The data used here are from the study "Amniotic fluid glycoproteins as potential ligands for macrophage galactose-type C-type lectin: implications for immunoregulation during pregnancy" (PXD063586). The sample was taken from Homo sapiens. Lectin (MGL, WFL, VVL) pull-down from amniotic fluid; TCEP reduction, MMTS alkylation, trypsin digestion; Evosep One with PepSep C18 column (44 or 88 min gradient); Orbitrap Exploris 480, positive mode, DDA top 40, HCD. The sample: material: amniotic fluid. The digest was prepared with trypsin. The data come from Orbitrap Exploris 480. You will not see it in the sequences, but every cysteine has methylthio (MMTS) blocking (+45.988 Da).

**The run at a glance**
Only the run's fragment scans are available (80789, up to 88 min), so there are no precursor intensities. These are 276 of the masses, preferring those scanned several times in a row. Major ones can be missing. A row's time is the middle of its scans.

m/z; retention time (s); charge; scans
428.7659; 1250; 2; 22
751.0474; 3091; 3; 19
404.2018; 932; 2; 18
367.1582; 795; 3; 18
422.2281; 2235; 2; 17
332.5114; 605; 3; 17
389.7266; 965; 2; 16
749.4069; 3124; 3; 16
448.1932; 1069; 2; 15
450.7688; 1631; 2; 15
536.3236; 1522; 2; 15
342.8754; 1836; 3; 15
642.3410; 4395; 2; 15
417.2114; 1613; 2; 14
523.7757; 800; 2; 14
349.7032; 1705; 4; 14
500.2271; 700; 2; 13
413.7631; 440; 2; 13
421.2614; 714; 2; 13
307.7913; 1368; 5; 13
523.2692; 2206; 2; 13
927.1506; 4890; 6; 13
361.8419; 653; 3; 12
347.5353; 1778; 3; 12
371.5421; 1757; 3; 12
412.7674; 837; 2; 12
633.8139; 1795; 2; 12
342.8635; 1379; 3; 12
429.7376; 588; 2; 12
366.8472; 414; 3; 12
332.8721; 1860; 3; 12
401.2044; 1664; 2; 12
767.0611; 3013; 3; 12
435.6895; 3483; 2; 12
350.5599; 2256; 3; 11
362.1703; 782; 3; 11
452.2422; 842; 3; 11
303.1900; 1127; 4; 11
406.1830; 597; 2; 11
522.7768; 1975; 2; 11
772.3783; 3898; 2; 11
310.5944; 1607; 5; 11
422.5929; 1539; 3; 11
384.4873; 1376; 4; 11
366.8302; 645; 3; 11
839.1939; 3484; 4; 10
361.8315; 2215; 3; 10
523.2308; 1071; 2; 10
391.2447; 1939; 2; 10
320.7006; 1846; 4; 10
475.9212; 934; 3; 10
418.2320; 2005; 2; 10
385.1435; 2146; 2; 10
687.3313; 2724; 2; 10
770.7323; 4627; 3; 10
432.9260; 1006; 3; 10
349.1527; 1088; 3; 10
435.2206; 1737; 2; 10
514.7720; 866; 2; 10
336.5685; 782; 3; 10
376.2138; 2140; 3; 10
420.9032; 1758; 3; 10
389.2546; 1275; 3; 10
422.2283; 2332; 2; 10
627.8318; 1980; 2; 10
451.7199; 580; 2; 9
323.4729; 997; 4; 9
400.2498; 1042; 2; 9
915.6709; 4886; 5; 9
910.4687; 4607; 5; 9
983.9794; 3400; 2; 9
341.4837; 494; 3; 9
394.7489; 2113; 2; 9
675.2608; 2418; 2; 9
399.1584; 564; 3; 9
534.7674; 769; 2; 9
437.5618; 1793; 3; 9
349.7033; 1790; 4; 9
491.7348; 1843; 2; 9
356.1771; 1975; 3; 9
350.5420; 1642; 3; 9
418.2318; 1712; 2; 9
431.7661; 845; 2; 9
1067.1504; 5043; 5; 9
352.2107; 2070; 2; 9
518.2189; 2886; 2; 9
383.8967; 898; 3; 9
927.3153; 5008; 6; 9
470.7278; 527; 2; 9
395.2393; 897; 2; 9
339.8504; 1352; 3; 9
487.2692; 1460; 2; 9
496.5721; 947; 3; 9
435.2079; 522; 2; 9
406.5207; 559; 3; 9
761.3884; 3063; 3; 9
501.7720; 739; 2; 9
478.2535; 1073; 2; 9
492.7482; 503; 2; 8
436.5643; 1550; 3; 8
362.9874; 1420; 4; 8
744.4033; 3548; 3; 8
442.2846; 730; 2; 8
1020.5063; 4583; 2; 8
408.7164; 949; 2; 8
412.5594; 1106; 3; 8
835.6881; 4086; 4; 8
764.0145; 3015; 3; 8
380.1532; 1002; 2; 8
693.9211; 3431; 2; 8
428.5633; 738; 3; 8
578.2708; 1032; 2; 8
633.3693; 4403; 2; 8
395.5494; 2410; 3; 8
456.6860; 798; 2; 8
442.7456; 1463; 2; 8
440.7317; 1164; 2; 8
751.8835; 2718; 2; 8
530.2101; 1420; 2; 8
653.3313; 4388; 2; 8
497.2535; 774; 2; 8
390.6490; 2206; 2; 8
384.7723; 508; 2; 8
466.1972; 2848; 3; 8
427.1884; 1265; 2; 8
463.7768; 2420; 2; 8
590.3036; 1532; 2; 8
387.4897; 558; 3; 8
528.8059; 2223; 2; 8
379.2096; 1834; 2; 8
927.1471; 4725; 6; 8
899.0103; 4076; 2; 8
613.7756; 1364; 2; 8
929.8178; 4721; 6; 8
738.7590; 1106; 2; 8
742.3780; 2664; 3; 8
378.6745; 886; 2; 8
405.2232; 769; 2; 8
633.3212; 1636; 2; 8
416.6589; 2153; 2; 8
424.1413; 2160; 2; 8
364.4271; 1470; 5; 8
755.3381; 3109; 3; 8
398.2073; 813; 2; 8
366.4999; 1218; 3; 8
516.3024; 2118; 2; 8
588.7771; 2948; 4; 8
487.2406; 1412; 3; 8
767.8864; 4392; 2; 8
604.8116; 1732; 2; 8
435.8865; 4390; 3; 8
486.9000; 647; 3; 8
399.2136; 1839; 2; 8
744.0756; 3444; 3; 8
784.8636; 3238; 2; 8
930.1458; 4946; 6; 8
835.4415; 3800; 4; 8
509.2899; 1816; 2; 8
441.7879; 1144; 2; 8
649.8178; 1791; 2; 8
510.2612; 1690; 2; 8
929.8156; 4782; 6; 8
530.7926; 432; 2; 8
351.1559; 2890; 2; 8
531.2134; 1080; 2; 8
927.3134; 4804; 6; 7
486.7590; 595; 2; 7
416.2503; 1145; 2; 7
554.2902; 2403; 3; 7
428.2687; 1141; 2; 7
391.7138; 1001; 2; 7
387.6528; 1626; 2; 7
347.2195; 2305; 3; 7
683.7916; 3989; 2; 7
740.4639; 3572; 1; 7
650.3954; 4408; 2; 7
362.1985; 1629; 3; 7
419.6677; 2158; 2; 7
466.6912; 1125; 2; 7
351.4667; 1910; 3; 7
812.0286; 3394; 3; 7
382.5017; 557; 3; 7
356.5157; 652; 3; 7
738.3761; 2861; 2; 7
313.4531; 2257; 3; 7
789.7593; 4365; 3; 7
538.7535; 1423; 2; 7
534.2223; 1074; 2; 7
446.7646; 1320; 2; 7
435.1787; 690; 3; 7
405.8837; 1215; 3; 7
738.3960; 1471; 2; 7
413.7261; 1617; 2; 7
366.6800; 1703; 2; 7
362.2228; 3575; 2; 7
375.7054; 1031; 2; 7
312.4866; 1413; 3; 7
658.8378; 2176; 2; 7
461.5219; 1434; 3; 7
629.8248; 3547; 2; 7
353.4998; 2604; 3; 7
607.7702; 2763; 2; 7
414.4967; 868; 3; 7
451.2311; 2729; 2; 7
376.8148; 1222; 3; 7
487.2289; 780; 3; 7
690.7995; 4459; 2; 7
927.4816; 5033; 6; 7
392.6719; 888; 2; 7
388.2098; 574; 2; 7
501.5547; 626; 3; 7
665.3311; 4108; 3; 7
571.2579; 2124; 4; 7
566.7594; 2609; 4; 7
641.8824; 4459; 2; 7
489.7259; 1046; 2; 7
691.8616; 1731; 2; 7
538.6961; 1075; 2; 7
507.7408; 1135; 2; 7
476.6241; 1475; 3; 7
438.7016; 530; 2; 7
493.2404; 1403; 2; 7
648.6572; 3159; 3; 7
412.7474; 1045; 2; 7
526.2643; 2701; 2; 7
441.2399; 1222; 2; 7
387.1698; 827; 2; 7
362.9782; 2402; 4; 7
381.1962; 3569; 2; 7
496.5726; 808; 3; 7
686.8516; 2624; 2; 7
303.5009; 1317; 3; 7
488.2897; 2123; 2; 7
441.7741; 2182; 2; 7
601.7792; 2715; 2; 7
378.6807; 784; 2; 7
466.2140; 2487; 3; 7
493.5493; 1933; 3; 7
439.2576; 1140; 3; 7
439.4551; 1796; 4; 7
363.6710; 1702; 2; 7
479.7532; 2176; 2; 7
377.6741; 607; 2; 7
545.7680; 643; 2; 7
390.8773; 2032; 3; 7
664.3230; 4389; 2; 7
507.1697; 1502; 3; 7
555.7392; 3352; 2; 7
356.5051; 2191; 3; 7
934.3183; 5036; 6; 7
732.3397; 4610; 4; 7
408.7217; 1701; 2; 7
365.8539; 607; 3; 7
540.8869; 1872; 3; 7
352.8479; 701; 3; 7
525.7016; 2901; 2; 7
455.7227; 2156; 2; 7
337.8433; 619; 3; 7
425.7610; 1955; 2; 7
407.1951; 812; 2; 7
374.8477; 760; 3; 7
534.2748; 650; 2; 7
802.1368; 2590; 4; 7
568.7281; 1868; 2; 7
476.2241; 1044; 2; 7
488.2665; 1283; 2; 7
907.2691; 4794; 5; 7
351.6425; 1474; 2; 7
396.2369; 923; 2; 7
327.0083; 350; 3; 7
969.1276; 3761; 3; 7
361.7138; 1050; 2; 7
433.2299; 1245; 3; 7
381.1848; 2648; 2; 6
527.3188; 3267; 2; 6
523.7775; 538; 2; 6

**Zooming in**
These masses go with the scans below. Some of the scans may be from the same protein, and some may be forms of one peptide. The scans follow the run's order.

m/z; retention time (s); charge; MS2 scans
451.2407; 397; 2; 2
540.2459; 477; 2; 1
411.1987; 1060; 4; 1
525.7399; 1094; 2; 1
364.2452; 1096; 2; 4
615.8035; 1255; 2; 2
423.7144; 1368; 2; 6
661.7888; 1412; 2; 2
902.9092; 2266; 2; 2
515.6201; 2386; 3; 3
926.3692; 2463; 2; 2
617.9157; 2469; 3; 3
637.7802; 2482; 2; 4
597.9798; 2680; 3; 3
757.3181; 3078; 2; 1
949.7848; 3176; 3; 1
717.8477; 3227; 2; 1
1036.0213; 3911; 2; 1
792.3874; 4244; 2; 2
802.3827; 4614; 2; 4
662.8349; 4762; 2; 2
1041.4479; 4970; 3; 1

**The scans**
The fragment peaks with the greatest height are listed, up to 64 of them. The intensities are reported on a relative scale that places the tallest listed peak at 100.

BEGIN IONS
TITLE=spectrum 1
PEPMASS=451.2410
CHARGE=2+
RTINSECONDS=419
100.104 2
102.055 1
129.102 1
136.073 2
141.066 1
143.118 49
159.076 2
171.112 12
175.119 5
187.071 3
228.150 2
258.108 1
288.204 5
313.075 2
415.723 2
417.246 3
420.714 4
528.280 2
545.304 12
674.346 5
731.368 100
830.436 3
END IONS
Best candidate: AVGEQELR (confidence 99%)
Source protein: Lactotransferrin (LTF, P02788)
Annotation:
imm. E 102.055
a2 143.118
internal GE-CO 159.076
b2 171.112
y1 175.119
internal GE 187.071
internal EQ 258.108
y2 288.204
y7^2 415.723
y3 417.246
y4-NH3 528.280
y4 545.304
y5 674.346
y6 731.368
y7 830.436

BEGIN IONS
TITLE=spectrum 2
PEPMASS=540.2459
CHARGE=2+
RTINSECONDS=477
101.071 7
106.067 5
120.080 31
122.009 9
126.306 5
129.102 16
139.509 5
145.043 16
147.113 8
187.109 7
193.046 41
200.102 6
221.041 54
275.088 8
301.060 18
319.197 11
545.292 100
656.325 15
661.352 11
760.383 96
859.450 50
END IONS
Best candidate: CAVSQPEATK (confidence 99%)
Source protein: Lactotransferrin (LTF, P02788)
Annotation:
imm. Q 101.071
a1 122.009
y1-H2O 129.102
y1 147.113
internal VS 187.109
a2 193.046
b2 221.041
y3 319.197
y5 545.292
y6-NH3 656.325
y7 760.383
y8 859.450

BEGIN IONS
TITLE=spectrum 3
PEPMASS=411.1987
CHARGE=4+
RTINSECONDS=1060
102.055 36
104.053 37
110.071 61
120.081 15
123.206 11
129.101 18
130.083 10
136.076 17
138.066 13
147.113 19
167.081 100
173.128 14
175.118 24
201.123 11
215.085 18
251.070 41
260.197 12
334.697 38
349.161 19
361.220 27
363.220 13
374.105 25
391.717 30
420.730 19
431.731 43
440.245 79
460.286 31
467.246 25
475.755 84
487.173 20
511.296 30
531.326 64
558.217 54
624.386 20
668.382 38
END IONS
Best candidate: SCHLAMAPNHAVVSR via the M+3 peak (confidence 99%)
Source protein: Lactotransferrin (LTF, P02788)
Annotation:
imm. M 104.053
imm. H 110.071
y1 175.118
y6^2 334.697
internal PNH 349.161
y3 361.220
y7^2 391.717
y8-NH3^2 431.731
y8^2 440.245
y4 460.286
y9-NH3^2 467.246
y9^2 475.755
b4 487.173
y5 531.326
b5 558.217
y6 668.382

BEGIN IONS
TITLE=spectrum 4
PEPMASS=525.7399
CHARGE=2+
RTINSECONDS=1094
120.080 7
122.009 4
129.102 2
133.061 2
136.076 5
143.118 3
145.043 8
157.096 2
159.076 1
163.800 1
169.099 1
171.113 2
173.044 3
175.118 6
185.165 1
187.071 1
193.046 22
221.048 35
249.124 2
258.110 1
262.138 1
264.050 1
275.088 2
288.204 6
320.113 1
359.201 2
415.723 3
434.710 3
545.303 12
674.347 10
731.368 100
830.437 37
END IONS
Relative to scan 1, this peptide measures about 149.00 Da heavier. Shared peaks include that scan's y1, y2, y4, y5, y6, y7 and y7^2. Moved by the same mass: scan 1's b2 to 320.113 (b3 here).
Best candidate: CAVGEQELR (confidence 99%)
Source protein: Lactotransferrin (LTF, P02788)
Annotation:
a1 122.009
internal VG-CO 129.102
internal AV-CO 143.118
internal VG 157.096
internal GE-CO 159.076
internal AV 171.113
y1 175.118
internal GE 187.071
a2 193.046
internal EQ 258.110
y2 288.204
b3 320.113
y7^2 415.723
y4 545.303
y5 674.347
y6 731.368
y7 830.437

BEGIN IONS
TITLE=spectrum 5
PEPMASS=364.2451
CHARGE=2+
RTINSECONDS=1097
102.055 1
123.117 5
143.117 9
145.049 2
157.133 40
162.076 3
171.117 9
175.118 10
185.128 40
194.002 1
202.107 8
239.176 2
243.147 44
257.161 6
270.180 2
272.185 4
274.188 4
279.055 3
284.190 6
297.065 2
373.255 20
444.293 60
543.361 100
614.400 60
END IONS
Best candidate: LAVAVVR (confidence 99%)
Source protein: Lactotransferrin (LTF, P02788)
Annotation:
a2 157.133
y1 175.118
b2 185.128
y2-NH3 257.161
internal VAV 270.180
y5^2 272.185
y2 274.188
y3 373.255
y4 444.293
y5 543.361
y6 614.400

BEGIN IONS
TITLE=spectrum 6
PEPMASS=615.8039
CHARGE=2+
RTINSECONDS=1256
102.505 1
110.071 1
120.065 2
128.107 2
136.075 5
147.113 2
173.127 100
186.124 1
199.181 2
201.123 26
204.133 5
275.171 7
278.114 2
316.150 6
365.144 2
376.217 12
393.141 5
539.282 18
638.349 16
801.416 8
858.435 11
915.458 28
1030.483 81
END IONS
Best candidate: SLDGGYVYTAGK (confidence 99%)
Source protein: Lactotransferrin (LTF, P02788)
Annotation:
imm. Y 136.075
y1 147.113
a2 173.127
y2-H2O 186.124
b2 201.123
y2 204.133
y3 275.171
internal GGY 278.114
b3 316.150
y4 376.217
internal DGGY 393.141
y5 539.282
y6 638.349
y7 801.416
y8 858.435
y9 915.458
y10 1030.483

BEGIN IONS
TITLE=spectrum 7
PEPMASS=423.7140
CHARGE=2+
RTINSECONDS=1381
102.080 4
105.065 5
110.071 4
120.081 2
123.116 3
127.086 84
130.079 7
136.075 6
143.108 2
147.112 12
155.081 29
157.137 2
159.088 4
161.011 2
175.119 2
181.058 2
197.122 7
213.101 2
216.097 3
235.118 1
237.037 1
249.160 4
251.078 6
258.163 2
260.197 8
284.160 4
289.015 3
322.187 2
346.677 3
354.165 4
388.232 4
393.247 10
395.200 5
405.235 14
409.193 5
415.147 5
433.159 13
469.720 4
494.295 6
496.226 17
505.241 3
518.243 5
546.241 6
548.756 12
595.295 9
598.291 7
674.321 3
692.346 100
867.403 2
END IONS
Best candidate: GPPVSCIK (confidence 99%)
Source protein: Lactotransferrin (LTF, P02788)
Annotation:
a2 127.086
y1 147.112
b2 155.081
internal SC 237.037
y2 260.197
internal PVS 284.160
y6^2 346.677
y7^2 395.200
y3 409.193
internal PVSC 433.159
y4 496.226
internal PVSCI 546.241
y5 595.295
y6 692.346

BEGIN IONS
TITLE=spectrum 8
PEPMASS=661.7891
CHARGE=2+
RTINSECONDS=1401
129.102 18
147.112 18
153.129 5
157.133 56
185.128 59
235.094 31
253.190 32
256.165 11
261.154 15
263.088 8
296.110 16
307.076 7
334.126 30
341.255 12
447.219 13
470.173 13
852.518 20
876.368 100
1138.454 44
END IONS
Best candidate: ALCIGDEQGENK (confidence 90%)
Source protein: Lactotransferrin (LTF, P02788)
Annotation:
y1-H2O 129.102
y1 147.112
a2 157.133
b2 185.128
internal LC-CO 235.094
y2 261.154
internal LC 263.088
b3 334.126
y4 447.219
b8 876.368
y10 1138.454

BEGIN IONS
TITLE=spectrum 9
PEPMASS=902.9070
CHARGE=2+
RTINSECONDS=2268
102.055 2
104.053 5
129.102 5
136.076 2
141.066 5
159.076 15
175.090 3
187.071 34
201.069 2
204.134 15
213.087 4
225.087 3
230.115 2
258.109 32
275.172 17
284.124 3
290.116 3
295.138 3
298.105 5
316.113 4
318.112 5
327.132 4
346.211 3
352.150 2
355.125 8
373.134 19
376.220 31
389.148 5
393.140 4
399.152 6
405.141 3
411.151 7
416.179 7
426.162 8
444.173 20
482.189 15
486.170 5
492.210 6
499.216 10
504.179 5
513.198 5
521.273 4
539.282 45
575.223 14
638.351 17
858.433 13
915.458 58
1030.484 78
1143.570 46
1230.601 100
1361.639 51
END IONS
Against scan 6, this peptide measures about 574.21 Da heavier. The peaks in common include that scan's y2, y3, y4, y5, y6, y8, y9 and y10.
Best candidate: GEADAMSLDGGYVYTAGK (confidence 99%)
Source protein: Lactotransferrin (LTF, P02788)
Annotation:
imm. E 102.055
imm. M 104.053
y1-H2O 129.102
imm. Y 136.076
a2 159.076
b2 187.071
y2 204.134
a3 230.115
b3 258.109
y3 275.172
internal AMS 290.116
internal EAD-H2O 298.105
internal EAD 316.113
internal DAM 318.112
b4-H2O 355.125
b4 373.134
y4 376.220
internal ADAM 389.148
internal DGGY 393.140
internal DAMS 405.141
a5 416.179
b5-H2O 426.162
b5 444.173
y5-H2O 521.273
y5 539.282
y6 638.351
y8 858.433
y9 915.458
y10 1030.484
y11 1143.570
y12 1230.601
y13 1361.639

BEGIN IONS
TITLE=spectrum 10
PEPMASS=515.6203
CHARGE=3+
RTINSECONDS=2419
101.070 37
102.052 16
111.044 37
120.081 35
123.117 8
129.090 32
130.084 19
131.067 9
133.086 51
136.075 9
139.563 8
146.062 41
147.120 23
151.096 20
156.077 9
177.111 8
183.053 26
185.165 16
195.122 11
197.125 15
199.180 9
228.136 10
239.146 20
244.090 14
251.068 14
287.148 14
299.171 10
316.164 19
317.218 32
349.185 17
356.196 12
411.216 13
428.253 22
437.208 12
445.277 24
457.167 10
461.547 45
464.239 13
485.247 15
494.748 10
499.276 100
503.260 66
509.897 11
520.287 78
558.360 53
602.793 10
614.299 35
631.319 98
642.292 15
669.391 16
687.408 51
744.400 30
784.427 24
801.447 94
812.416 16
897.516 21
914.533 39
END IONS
Best candidate: (+26)-KGGSFQLNELQGLK (confidence 85%); or other (confidence 15%)
Source protein: Lactotransferrin (LTF, P02788)
Annotation:
imm. Q 101.070
imm. F 120.081
y1-NH3 130.084
internal LN 228.136
internal LQG 299.171
b6^2 316.164
y3 317.218
b4 356.196
y4-NH3 428.253
y4 445.277
b5-H2O 485.247
b5 503.260
y5 558.360
b6-NH3 614.299
b6 631.319
y6-H2O 669.391
y6 687.408
b7 744.400
y7-NH3 784.427
y7 801.447
y8 914.533

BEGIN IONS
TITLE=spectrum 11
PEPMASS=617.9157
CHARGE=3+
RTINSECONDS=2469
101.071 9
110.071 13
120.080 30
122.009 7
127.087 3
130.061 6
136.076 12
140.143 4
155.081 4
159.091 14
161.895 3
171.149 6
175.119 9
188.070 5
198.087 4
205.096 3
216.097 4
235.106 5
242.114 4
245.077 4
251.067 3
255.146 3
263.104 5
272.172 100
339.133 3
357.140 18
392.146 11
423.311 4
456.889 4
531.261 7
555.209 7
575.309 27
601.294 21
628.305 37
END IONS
Best candidate: FDEYFSQSCAPGSDPR (confidence 90%)
Source protein: Lactotransferrin (LTF, P02788)
Annotation:
imm. Q 101.071
imm. F 120.080
internal PG-CO 127.087
imm. Y 136.076
internal PG 155.081
y1 175.119
internal SQ-H2O 198.087
internal SQ 216.097
a2 235.106
internal PGS 242.114
internal DE 245.077
y2-NH3 255.146
b2 263.104
y2 272.172
internal PGSD 357.140
b3 392.146
b4 555.209
y6 628.305

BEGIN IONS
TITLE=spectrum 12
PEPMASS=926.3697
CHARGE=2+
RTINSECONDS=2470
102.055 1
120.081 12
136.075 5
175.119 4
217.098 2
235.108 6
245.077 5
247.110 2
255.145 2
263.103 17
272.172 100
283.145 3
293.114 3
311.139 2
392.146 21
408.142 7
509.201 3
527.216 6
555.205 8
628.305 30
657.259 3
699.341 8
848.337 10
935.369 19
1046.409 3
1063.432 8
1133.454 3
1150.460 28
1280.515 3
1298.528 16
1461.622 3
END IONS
Same neutral mass as scan 11, in a different charge state and at about the same time. The peaks in common include scan 11's b2, b3, b4, y1, y2 and y6.
Best candidate: FDEYFSQSCAPGSDPR (confidence 99%)
Source protein: Lactotransferrin (LTF, P02788)
Annotation:
imm. E 102.055
imm. F 120.081
imm. Y 136.075
y1 175.119
a2 235.108
internal DE 245.077
y2-NH3 255.145
b2 263.103
y2 272.172
internal YF-CO 283.145
internal EY 293.114
internal YF 311.139
b3 392.146
internal DEY 408.142
a4 527.216
b4 555.205
y6 628.305
y7 699.341
y8 848.337
y9 935.369
y10-NH3 1046.409
y10 1063.432
y11 1150.460

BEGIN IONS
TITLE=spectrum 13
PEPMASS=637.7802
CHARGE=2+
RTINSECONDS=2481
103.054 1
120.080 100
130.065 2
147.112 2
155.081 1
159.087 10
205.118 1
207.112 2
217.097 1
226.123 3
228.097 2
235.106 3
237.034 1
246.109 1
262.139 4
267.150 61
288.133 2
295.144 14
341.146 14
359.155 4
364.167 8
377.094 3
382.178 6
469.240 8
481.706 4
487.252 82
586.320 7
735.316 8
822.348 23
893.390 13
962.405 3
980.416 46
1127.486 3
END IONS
Best candidate: FFSASCVPGADK (confidence 99%)
Source protein: Lactotransferrin (LTF, P02788)
Annotation:
imm. F 120.080
y1 147.112
internal PG 155.081
internal FS-CO 207.112
internal FS-H2O 217.097
internal SAS-H2O 228.097
internal FS 235.106
internal SAS 246.109
y2 262.139
a2 267.150
b2 295.144
internal PGAD 341.146
y7-H2O^2 359.155
b3-H2O 364.167
b3 382.178
y5-H2O 469.240
y10-H2O^2 481.706
y5 487.252
y6 586.320
y7 735.316
y8 822.348
y9 893.390
y10-H2O 962.405
y10 980.416
y11 1127.486

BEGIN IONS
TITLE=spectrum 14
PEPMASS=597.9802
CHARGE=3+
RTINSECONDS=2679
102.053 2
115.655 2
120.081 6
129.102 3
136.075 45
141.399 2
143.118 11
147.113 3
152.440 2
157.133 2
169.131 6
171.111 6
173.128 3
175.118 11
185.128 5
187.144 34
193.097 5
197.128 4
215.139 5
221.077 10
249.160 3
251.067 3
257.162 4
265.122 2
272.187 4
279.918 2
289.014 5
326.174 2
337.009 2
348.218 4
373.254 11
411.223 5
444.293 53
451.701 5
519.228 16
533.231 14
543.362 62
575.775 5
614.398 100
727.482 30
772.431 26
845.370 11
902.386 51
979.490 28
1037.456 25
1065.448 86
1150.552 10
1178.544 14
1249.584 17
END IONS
Against scan 5, this peptide measures about 1064.44 Da heavier. Shared peaks include that scan's y1, y3, y4, y5, y5^2 and y6. Shifted by that mass: that scan's b2 to 1249.584 (b11 here).
Best candidate: CVDRPVEGYLAVAVVR (confidence 99%)
Source protein: Lactotransferrin (LTF, P02788)
Annotation:
imm. Y 136.075
internal LA-CO 157.133
y1 175.118
internal LA 185.128
internal PV 197.128
a2 221.077
y2-NH3 257.162
y5^2 272.187
internal PVE 326.174
y3 373.254
y4 444.293
b8^2 451.701
b9^2 533.231
y5 543.362
y6 614.398
y7 727.482
y14^2 772.431
b7 845.370
b8 902.386
a9 1037.456
b9 1065.448
b10 1178.544
b11 1249.584

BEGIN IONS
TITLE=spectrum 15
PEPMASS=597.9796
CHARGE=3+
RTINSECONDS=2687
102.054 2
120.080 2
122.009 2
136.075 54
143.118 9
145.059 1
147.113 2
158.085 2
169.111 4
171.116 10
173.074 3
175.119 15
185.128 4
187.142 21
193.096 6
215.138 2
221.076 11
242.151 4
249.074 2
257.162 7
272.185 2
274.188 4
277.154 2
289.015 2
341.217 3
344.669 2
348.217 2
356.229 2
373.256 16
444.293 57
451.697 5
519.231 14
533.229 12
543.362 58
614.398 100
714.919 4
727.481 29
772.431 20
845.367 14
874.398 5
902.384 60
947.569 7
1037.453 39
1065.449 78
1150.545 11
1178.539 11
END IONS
The same precursor as scan 14 and at about the same time. The peaks in common include that scan's y1, y3, y4, y5, y5^2, y6, y7 and y14^2.
Best candidate: CVDRPVEGYLAVAVVR (confidence 99%)
Source protein: Lactotransferrin (LTF, P02788)
Annotation:
imm. E 102.054
a1 122.009
imm. Y 136.075
y1 175.119
internal LA 185.128
a2 221.076
internal AVA 242.151
b2 249.074
y2-NH3 257.162
y5^2 272.185
y2 274.188
internal YL 277.154
internal AVAV 341.217
y3-NH3 356.229
y3 373.256
y4 444.293
b8^2 451.697
b9^2 533.229
y5 543.362
y6 614.398
y13^2 714.919
y7 727.481
y14^2 772.431
b7 845.367
b8 902.384
y9 947.569
a9 1037.453
b9 1065.449
a10 1150.545
b10 1178.539

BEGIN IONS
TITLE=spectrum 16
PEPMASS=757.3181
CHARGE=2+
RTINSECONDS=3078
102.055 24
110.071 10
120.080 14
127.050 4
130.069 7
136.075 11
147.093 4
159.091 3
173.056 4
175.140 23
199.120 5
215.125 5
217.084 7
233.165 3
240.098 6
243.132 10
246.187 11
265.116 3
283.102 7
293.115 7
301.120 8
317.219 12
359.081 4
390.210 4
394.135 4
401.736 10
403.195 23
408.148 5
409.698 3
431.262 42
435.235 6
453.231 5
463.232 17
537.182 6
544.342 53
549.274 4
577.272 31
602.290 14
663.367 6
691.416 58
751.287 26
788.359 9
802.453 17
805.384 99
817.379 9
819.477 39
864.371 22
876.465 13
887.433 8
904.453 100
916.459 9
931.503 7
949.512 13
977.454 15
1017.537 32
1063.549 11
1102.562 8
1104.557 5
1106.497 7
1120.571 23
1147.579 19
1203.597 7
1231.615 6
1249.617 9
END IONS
Best candidate: DEYELLCPDNTR (confidence 90%)
Source protein: Lactotransferrin (LTF, P02788)
Annotation:
imm. E 102.055
imm. Y 136.075
a2 217.084
y3 390.210
b4 537.182
y5 602.290
y6 751.287
y7 864.371
y8 977.454
y9 1106.497

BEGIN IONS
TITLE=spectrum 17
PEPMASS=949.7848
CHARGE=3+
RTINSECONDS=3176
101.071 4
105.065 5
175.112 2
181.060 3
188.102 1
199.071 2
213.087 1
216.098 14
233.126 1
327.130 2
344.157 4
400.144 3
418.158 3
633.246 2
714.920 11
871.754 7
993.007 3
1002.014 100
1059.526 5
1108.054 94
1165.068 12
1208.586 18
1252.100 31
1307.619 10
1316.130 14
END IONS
Best candidate: SQQSSDPDPNCVDRPVEGYLAVAVVR (confidence 60%); or other (confidence 40%)
Source protein: Lactotransferrin (LTF, P02788), if the peptide is right
Annotation:
imm. Q 101.071
a2 188.102
b2-NH3 199.071
internal DP 213.087
b2 216.098
b3-NH3 327.130
b3 344.157
internal QSSD 418.158
b6 633.246
y13^2 714.920
y18-H2O^2 993.007
y18^2 1002.014
y19^2 1059.526
y20^2 1108.054
y24-H2O^2 1307.619

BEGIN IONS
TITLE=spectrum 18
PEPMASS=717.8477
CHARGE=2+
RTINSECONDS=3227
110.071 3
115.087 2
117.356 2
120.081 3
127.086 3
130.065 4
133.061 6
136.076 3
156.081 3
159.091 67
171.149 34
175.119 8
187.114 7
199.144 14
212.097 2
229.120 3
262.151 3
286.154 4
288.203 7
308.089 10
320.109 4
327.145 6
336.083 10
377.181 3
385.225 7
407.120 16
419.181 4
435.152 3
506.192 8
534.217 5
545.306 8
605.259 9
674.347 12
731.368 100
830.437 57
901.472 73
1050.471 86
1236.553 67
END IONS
Relative to scan 4, the neutral mass is about 384.22 Da heavier. The peaks in common include scan 4's y1, y2, y4, y5, y6 and y7.
Best candidate: VVWCAVGEQELR (confidence 99%)
Source protein: Lactotransferrin (LTF, P02788)
Annotation:
imm. W 159.091
a2 171.149
y1 175.119
b2 199.144
internal VW 286.154
y2 288.203
internal WC-CO 308.089
internal CAV 320.109
internal WC 336.083
b3 385.225
internal WCA 407.120
internal VWC 435.152
internal VWCA 506.192
b4 534.217
y4 545.306
b5 605.259
y5 674.347
y6 731.368
y7 830.437
y8 901.472
y9 1050.471
y10 1236.553

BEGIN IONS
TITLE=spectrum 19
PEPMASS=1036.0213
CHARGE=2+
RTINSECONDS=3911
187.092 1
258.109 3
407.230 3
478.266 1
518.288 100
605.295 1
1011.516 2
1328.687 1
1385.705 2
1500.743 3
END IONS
Best candidate: ADAVTLDGGFIYEAGLAPYK (confidence 90%)
Source protein: Lactotransferrin (LTF, P02788)
Annotation:
b3 258.109
y3 407.230
y4 478.266
y9 1011.516
y12 1328.687
y13 1385.705
y14 1500.743

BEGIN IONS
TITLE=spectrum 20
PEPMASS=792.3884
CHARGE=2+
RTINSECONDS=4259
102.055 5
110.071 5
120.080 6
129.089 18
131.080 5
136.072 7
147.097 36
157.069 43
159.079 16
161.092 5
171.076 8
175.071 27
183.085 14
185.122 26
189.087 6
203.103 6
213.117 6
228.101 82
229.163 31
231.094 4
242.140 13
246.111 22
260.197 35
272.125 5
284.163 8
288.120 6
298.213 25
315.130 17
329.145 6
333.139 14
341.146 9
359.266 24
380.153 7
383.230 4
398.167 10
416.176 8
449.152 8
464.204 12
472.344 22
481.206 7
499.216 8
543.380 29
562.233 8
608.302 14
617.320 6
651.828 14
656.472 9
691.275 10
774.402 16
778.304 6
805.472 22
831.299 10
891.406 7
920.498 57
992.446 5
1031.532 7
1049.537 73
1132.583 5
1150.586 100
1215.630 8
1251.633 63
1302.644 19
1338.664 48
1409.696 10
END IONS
Best candidate: SSASTTEDCIALVLK (confidence 99%)
Source protein: Lactotransferrin (LTF, P02788)
Annotation:
imm. E 102.055
internal ST-CO 161.092
internal ST-H2O 171.076
b2 175.071
internal ST 189.087
internal TT 203.103
b3-H2O 228.101
b3 246.111
y2 260.197
internal IAL 298.213
b4-H2O 315.130
b4 333.139
y3 359.266
b5-H2O 416.176
internal DCIA 449.152
y4 472.344
y5 543.380
y11-H2O^2 617.320
y6 656.472
y7 805.472
y8 920.498
y9-H2O 1031.532
y9 1049.537
y10-H2O 1132.583
y10 1150.586
y11 1251.633
y12 1338.664
y13 1409.696

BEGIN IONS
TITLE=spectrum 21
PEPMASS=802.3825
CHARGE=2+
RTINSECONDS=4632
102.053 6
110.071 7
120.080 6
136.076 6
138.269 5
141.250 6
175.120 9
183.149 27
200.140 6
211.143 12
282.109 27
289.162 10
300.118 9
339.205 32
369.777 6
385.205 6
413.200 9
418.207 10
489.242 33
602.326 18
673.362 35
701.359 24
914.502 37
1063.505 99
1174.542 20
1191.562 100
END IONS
Best candidate: DSPIQCIQAIAENR (confidence 99%)
Source protein: Lactotransferrin (LTF, P02788)
Annotation:
y1 175.120
internal PI-CO 183.149
internal PI 211.143
b3-H2O 282.109
y2 289.162
b3 300.118
internal PIQ 339.205
b4 413.200
y3 418.207
y4 489.242
y5 602.326
y6 673.362
y12^2 701.359
y8 914.502
y9 1063.505
y10-NH3 1174.542
y10 1191.562

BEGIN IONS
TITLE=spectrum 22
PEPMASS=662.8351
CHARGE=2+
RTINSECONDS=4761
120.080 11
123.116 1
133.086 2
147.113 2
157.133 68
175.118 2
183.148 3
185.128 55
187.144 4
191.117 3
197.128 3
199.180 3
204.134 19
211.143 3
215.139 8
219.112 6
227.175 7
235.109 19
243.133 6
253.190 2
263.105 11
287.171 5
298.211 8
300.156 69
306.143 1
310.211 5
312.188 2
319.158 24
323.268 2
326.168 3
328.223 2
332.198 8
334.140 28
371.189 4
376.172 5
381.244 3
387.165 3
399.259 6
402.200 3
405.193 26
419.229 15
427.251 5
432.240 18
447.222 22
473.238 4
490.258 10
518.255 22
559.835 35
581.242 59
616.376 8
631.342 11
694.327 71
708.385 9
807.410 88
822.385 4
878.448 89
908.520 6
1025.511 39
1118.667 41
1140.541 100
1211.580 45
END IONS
Best candidate: LADFALLCLDGK (confidence 99%)
Source protein: Lactotransferrin (LTF, P02788)
Annotation:
imm. F 120.080
y1 147.113
a2 157.133
b2 185.128
internal FA-CO 191.117
internal LL-CO 199.180
y2 204.134
internal FA 219.112
internal LL 227.175
internal ALL 298.211
b3 300.156
y3 319.158
internal FAL 332.198
internal ADF 334.140
internal LLC 376.172
a4 419.229
y4 432.240
b4 447.222
b5 518.255
y5 581.242
b6 631.342
y6 694.327
y7 807.410
y8 878.448
y9 1025.511
y10 1140.541
y11 1211.580

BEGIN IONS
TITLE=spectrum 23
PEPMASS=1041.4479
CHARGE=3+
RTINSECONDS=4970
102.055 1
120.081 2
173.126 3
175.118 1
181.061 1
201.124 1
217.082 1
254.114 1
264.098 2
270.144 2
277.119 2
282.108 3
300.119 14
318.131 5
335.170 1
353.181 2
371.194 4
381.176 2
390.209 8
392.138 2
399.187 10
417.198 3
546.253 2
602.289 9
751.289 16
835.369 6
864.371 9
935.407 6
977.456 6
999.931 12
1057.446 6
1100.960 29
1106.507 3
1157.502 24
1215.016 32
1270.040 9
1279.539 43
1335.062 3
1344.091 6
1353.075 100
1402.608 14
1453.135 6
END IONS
Best candidate: ESTVFEDLSDEAERDEYELLCPDNTR via the M+1 peak (confidence 99%)
Source protein: Lactotransferrin (LTF, P02788)
Annotation:
a1 102.055
imm. F 120.081
y1 175.118
internal TV 201.124
b2 217.082
internal FE 277.119
b3-H2O 300.119
b3 318.131
y3 390.209
b4-H2O 399.187
b4 417.198
b5-H2O 546.253
y5 602.289
y6 751.289
y13^2 835.369
y7 864.371
y15^2 935.407
y8 977.456
y16^2 999.931
y17^2 1057.446
y18^2 1100.960
y9 1106.507
y19^2 1157.502
y20^2 1215.016
y21^2 1279.539
y22^2 1353.075
y23^2 1402.608
y24^2 1453.135

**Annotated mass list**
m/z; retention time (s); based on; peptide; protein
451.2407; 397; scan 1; AVGEQELR; LTF
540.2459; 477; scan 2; CAVSQPEATK; LTF
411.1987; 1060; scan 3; SCHLAMAPNHAVVSR via the M+3 peak; LTF
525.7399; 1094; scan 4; CAVGEQELR; LTF
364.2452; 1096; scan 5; LAVAVVR; LTF
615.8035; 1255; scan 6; SLDGGYVYTAGK; LTF
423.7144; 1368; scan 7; GPPVSCIK; LTF
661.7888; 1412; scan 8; ALCIGDEQGENK; LTF
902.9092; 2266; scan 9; GEADAMSLDGGYVYTAGK; LTF
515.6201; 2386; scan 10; (+26)-KGGSFQLNELQGLK; LTF
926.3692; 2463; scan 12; FDEYFSQSCAPGSDPR; LTF
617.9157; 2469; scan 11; FDEYFSQSCAPGSDPR; LTF
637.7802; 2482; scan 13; FFSASCVPGADK; LTF
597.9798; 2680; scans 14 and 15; CVDRPVEGYLAVAVVR; LTF
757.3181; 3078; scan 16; DEYELLCPDNTR; LTF
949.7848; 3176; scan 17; SQQSSDPDPNCVDRPVEGYLAVAVVR (uncertain); LTF, if the peptide is right
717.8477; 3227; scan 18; VVWCAVGEQELR; LTF
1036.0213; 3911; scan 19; ADAVTLDGGFIYEAGLAPYK; LTF
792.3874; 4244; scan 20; SSASTTEDCIALVLK; LTF
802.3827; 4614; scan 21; DSPIQCIQAIAENR; LTF
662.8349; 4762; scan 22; LADFALLCLDGK; LTF
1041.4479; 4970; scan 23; ESTVFEDLSDEAERDEYELLCPDNTR via the M+1 peak; LTF

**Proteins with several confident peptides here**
- Scans 1, 2, 3, 4, 5, 6, 7, 8, 9, 10, 11, 12, 13, 14, 15, 16, 18, 19, 20, 21, 22 and 23: 20 peptides of Lactotransferrin (LTF, P02788). These scans cover residues 28-37, 50-57, 59-92, 119-132, 171-182, 230-255, 364-375, 391-423, 446-461, 504-519, 524-535, 587-598 and 607-621 of its 710 residues. Scan 17 may belong here too.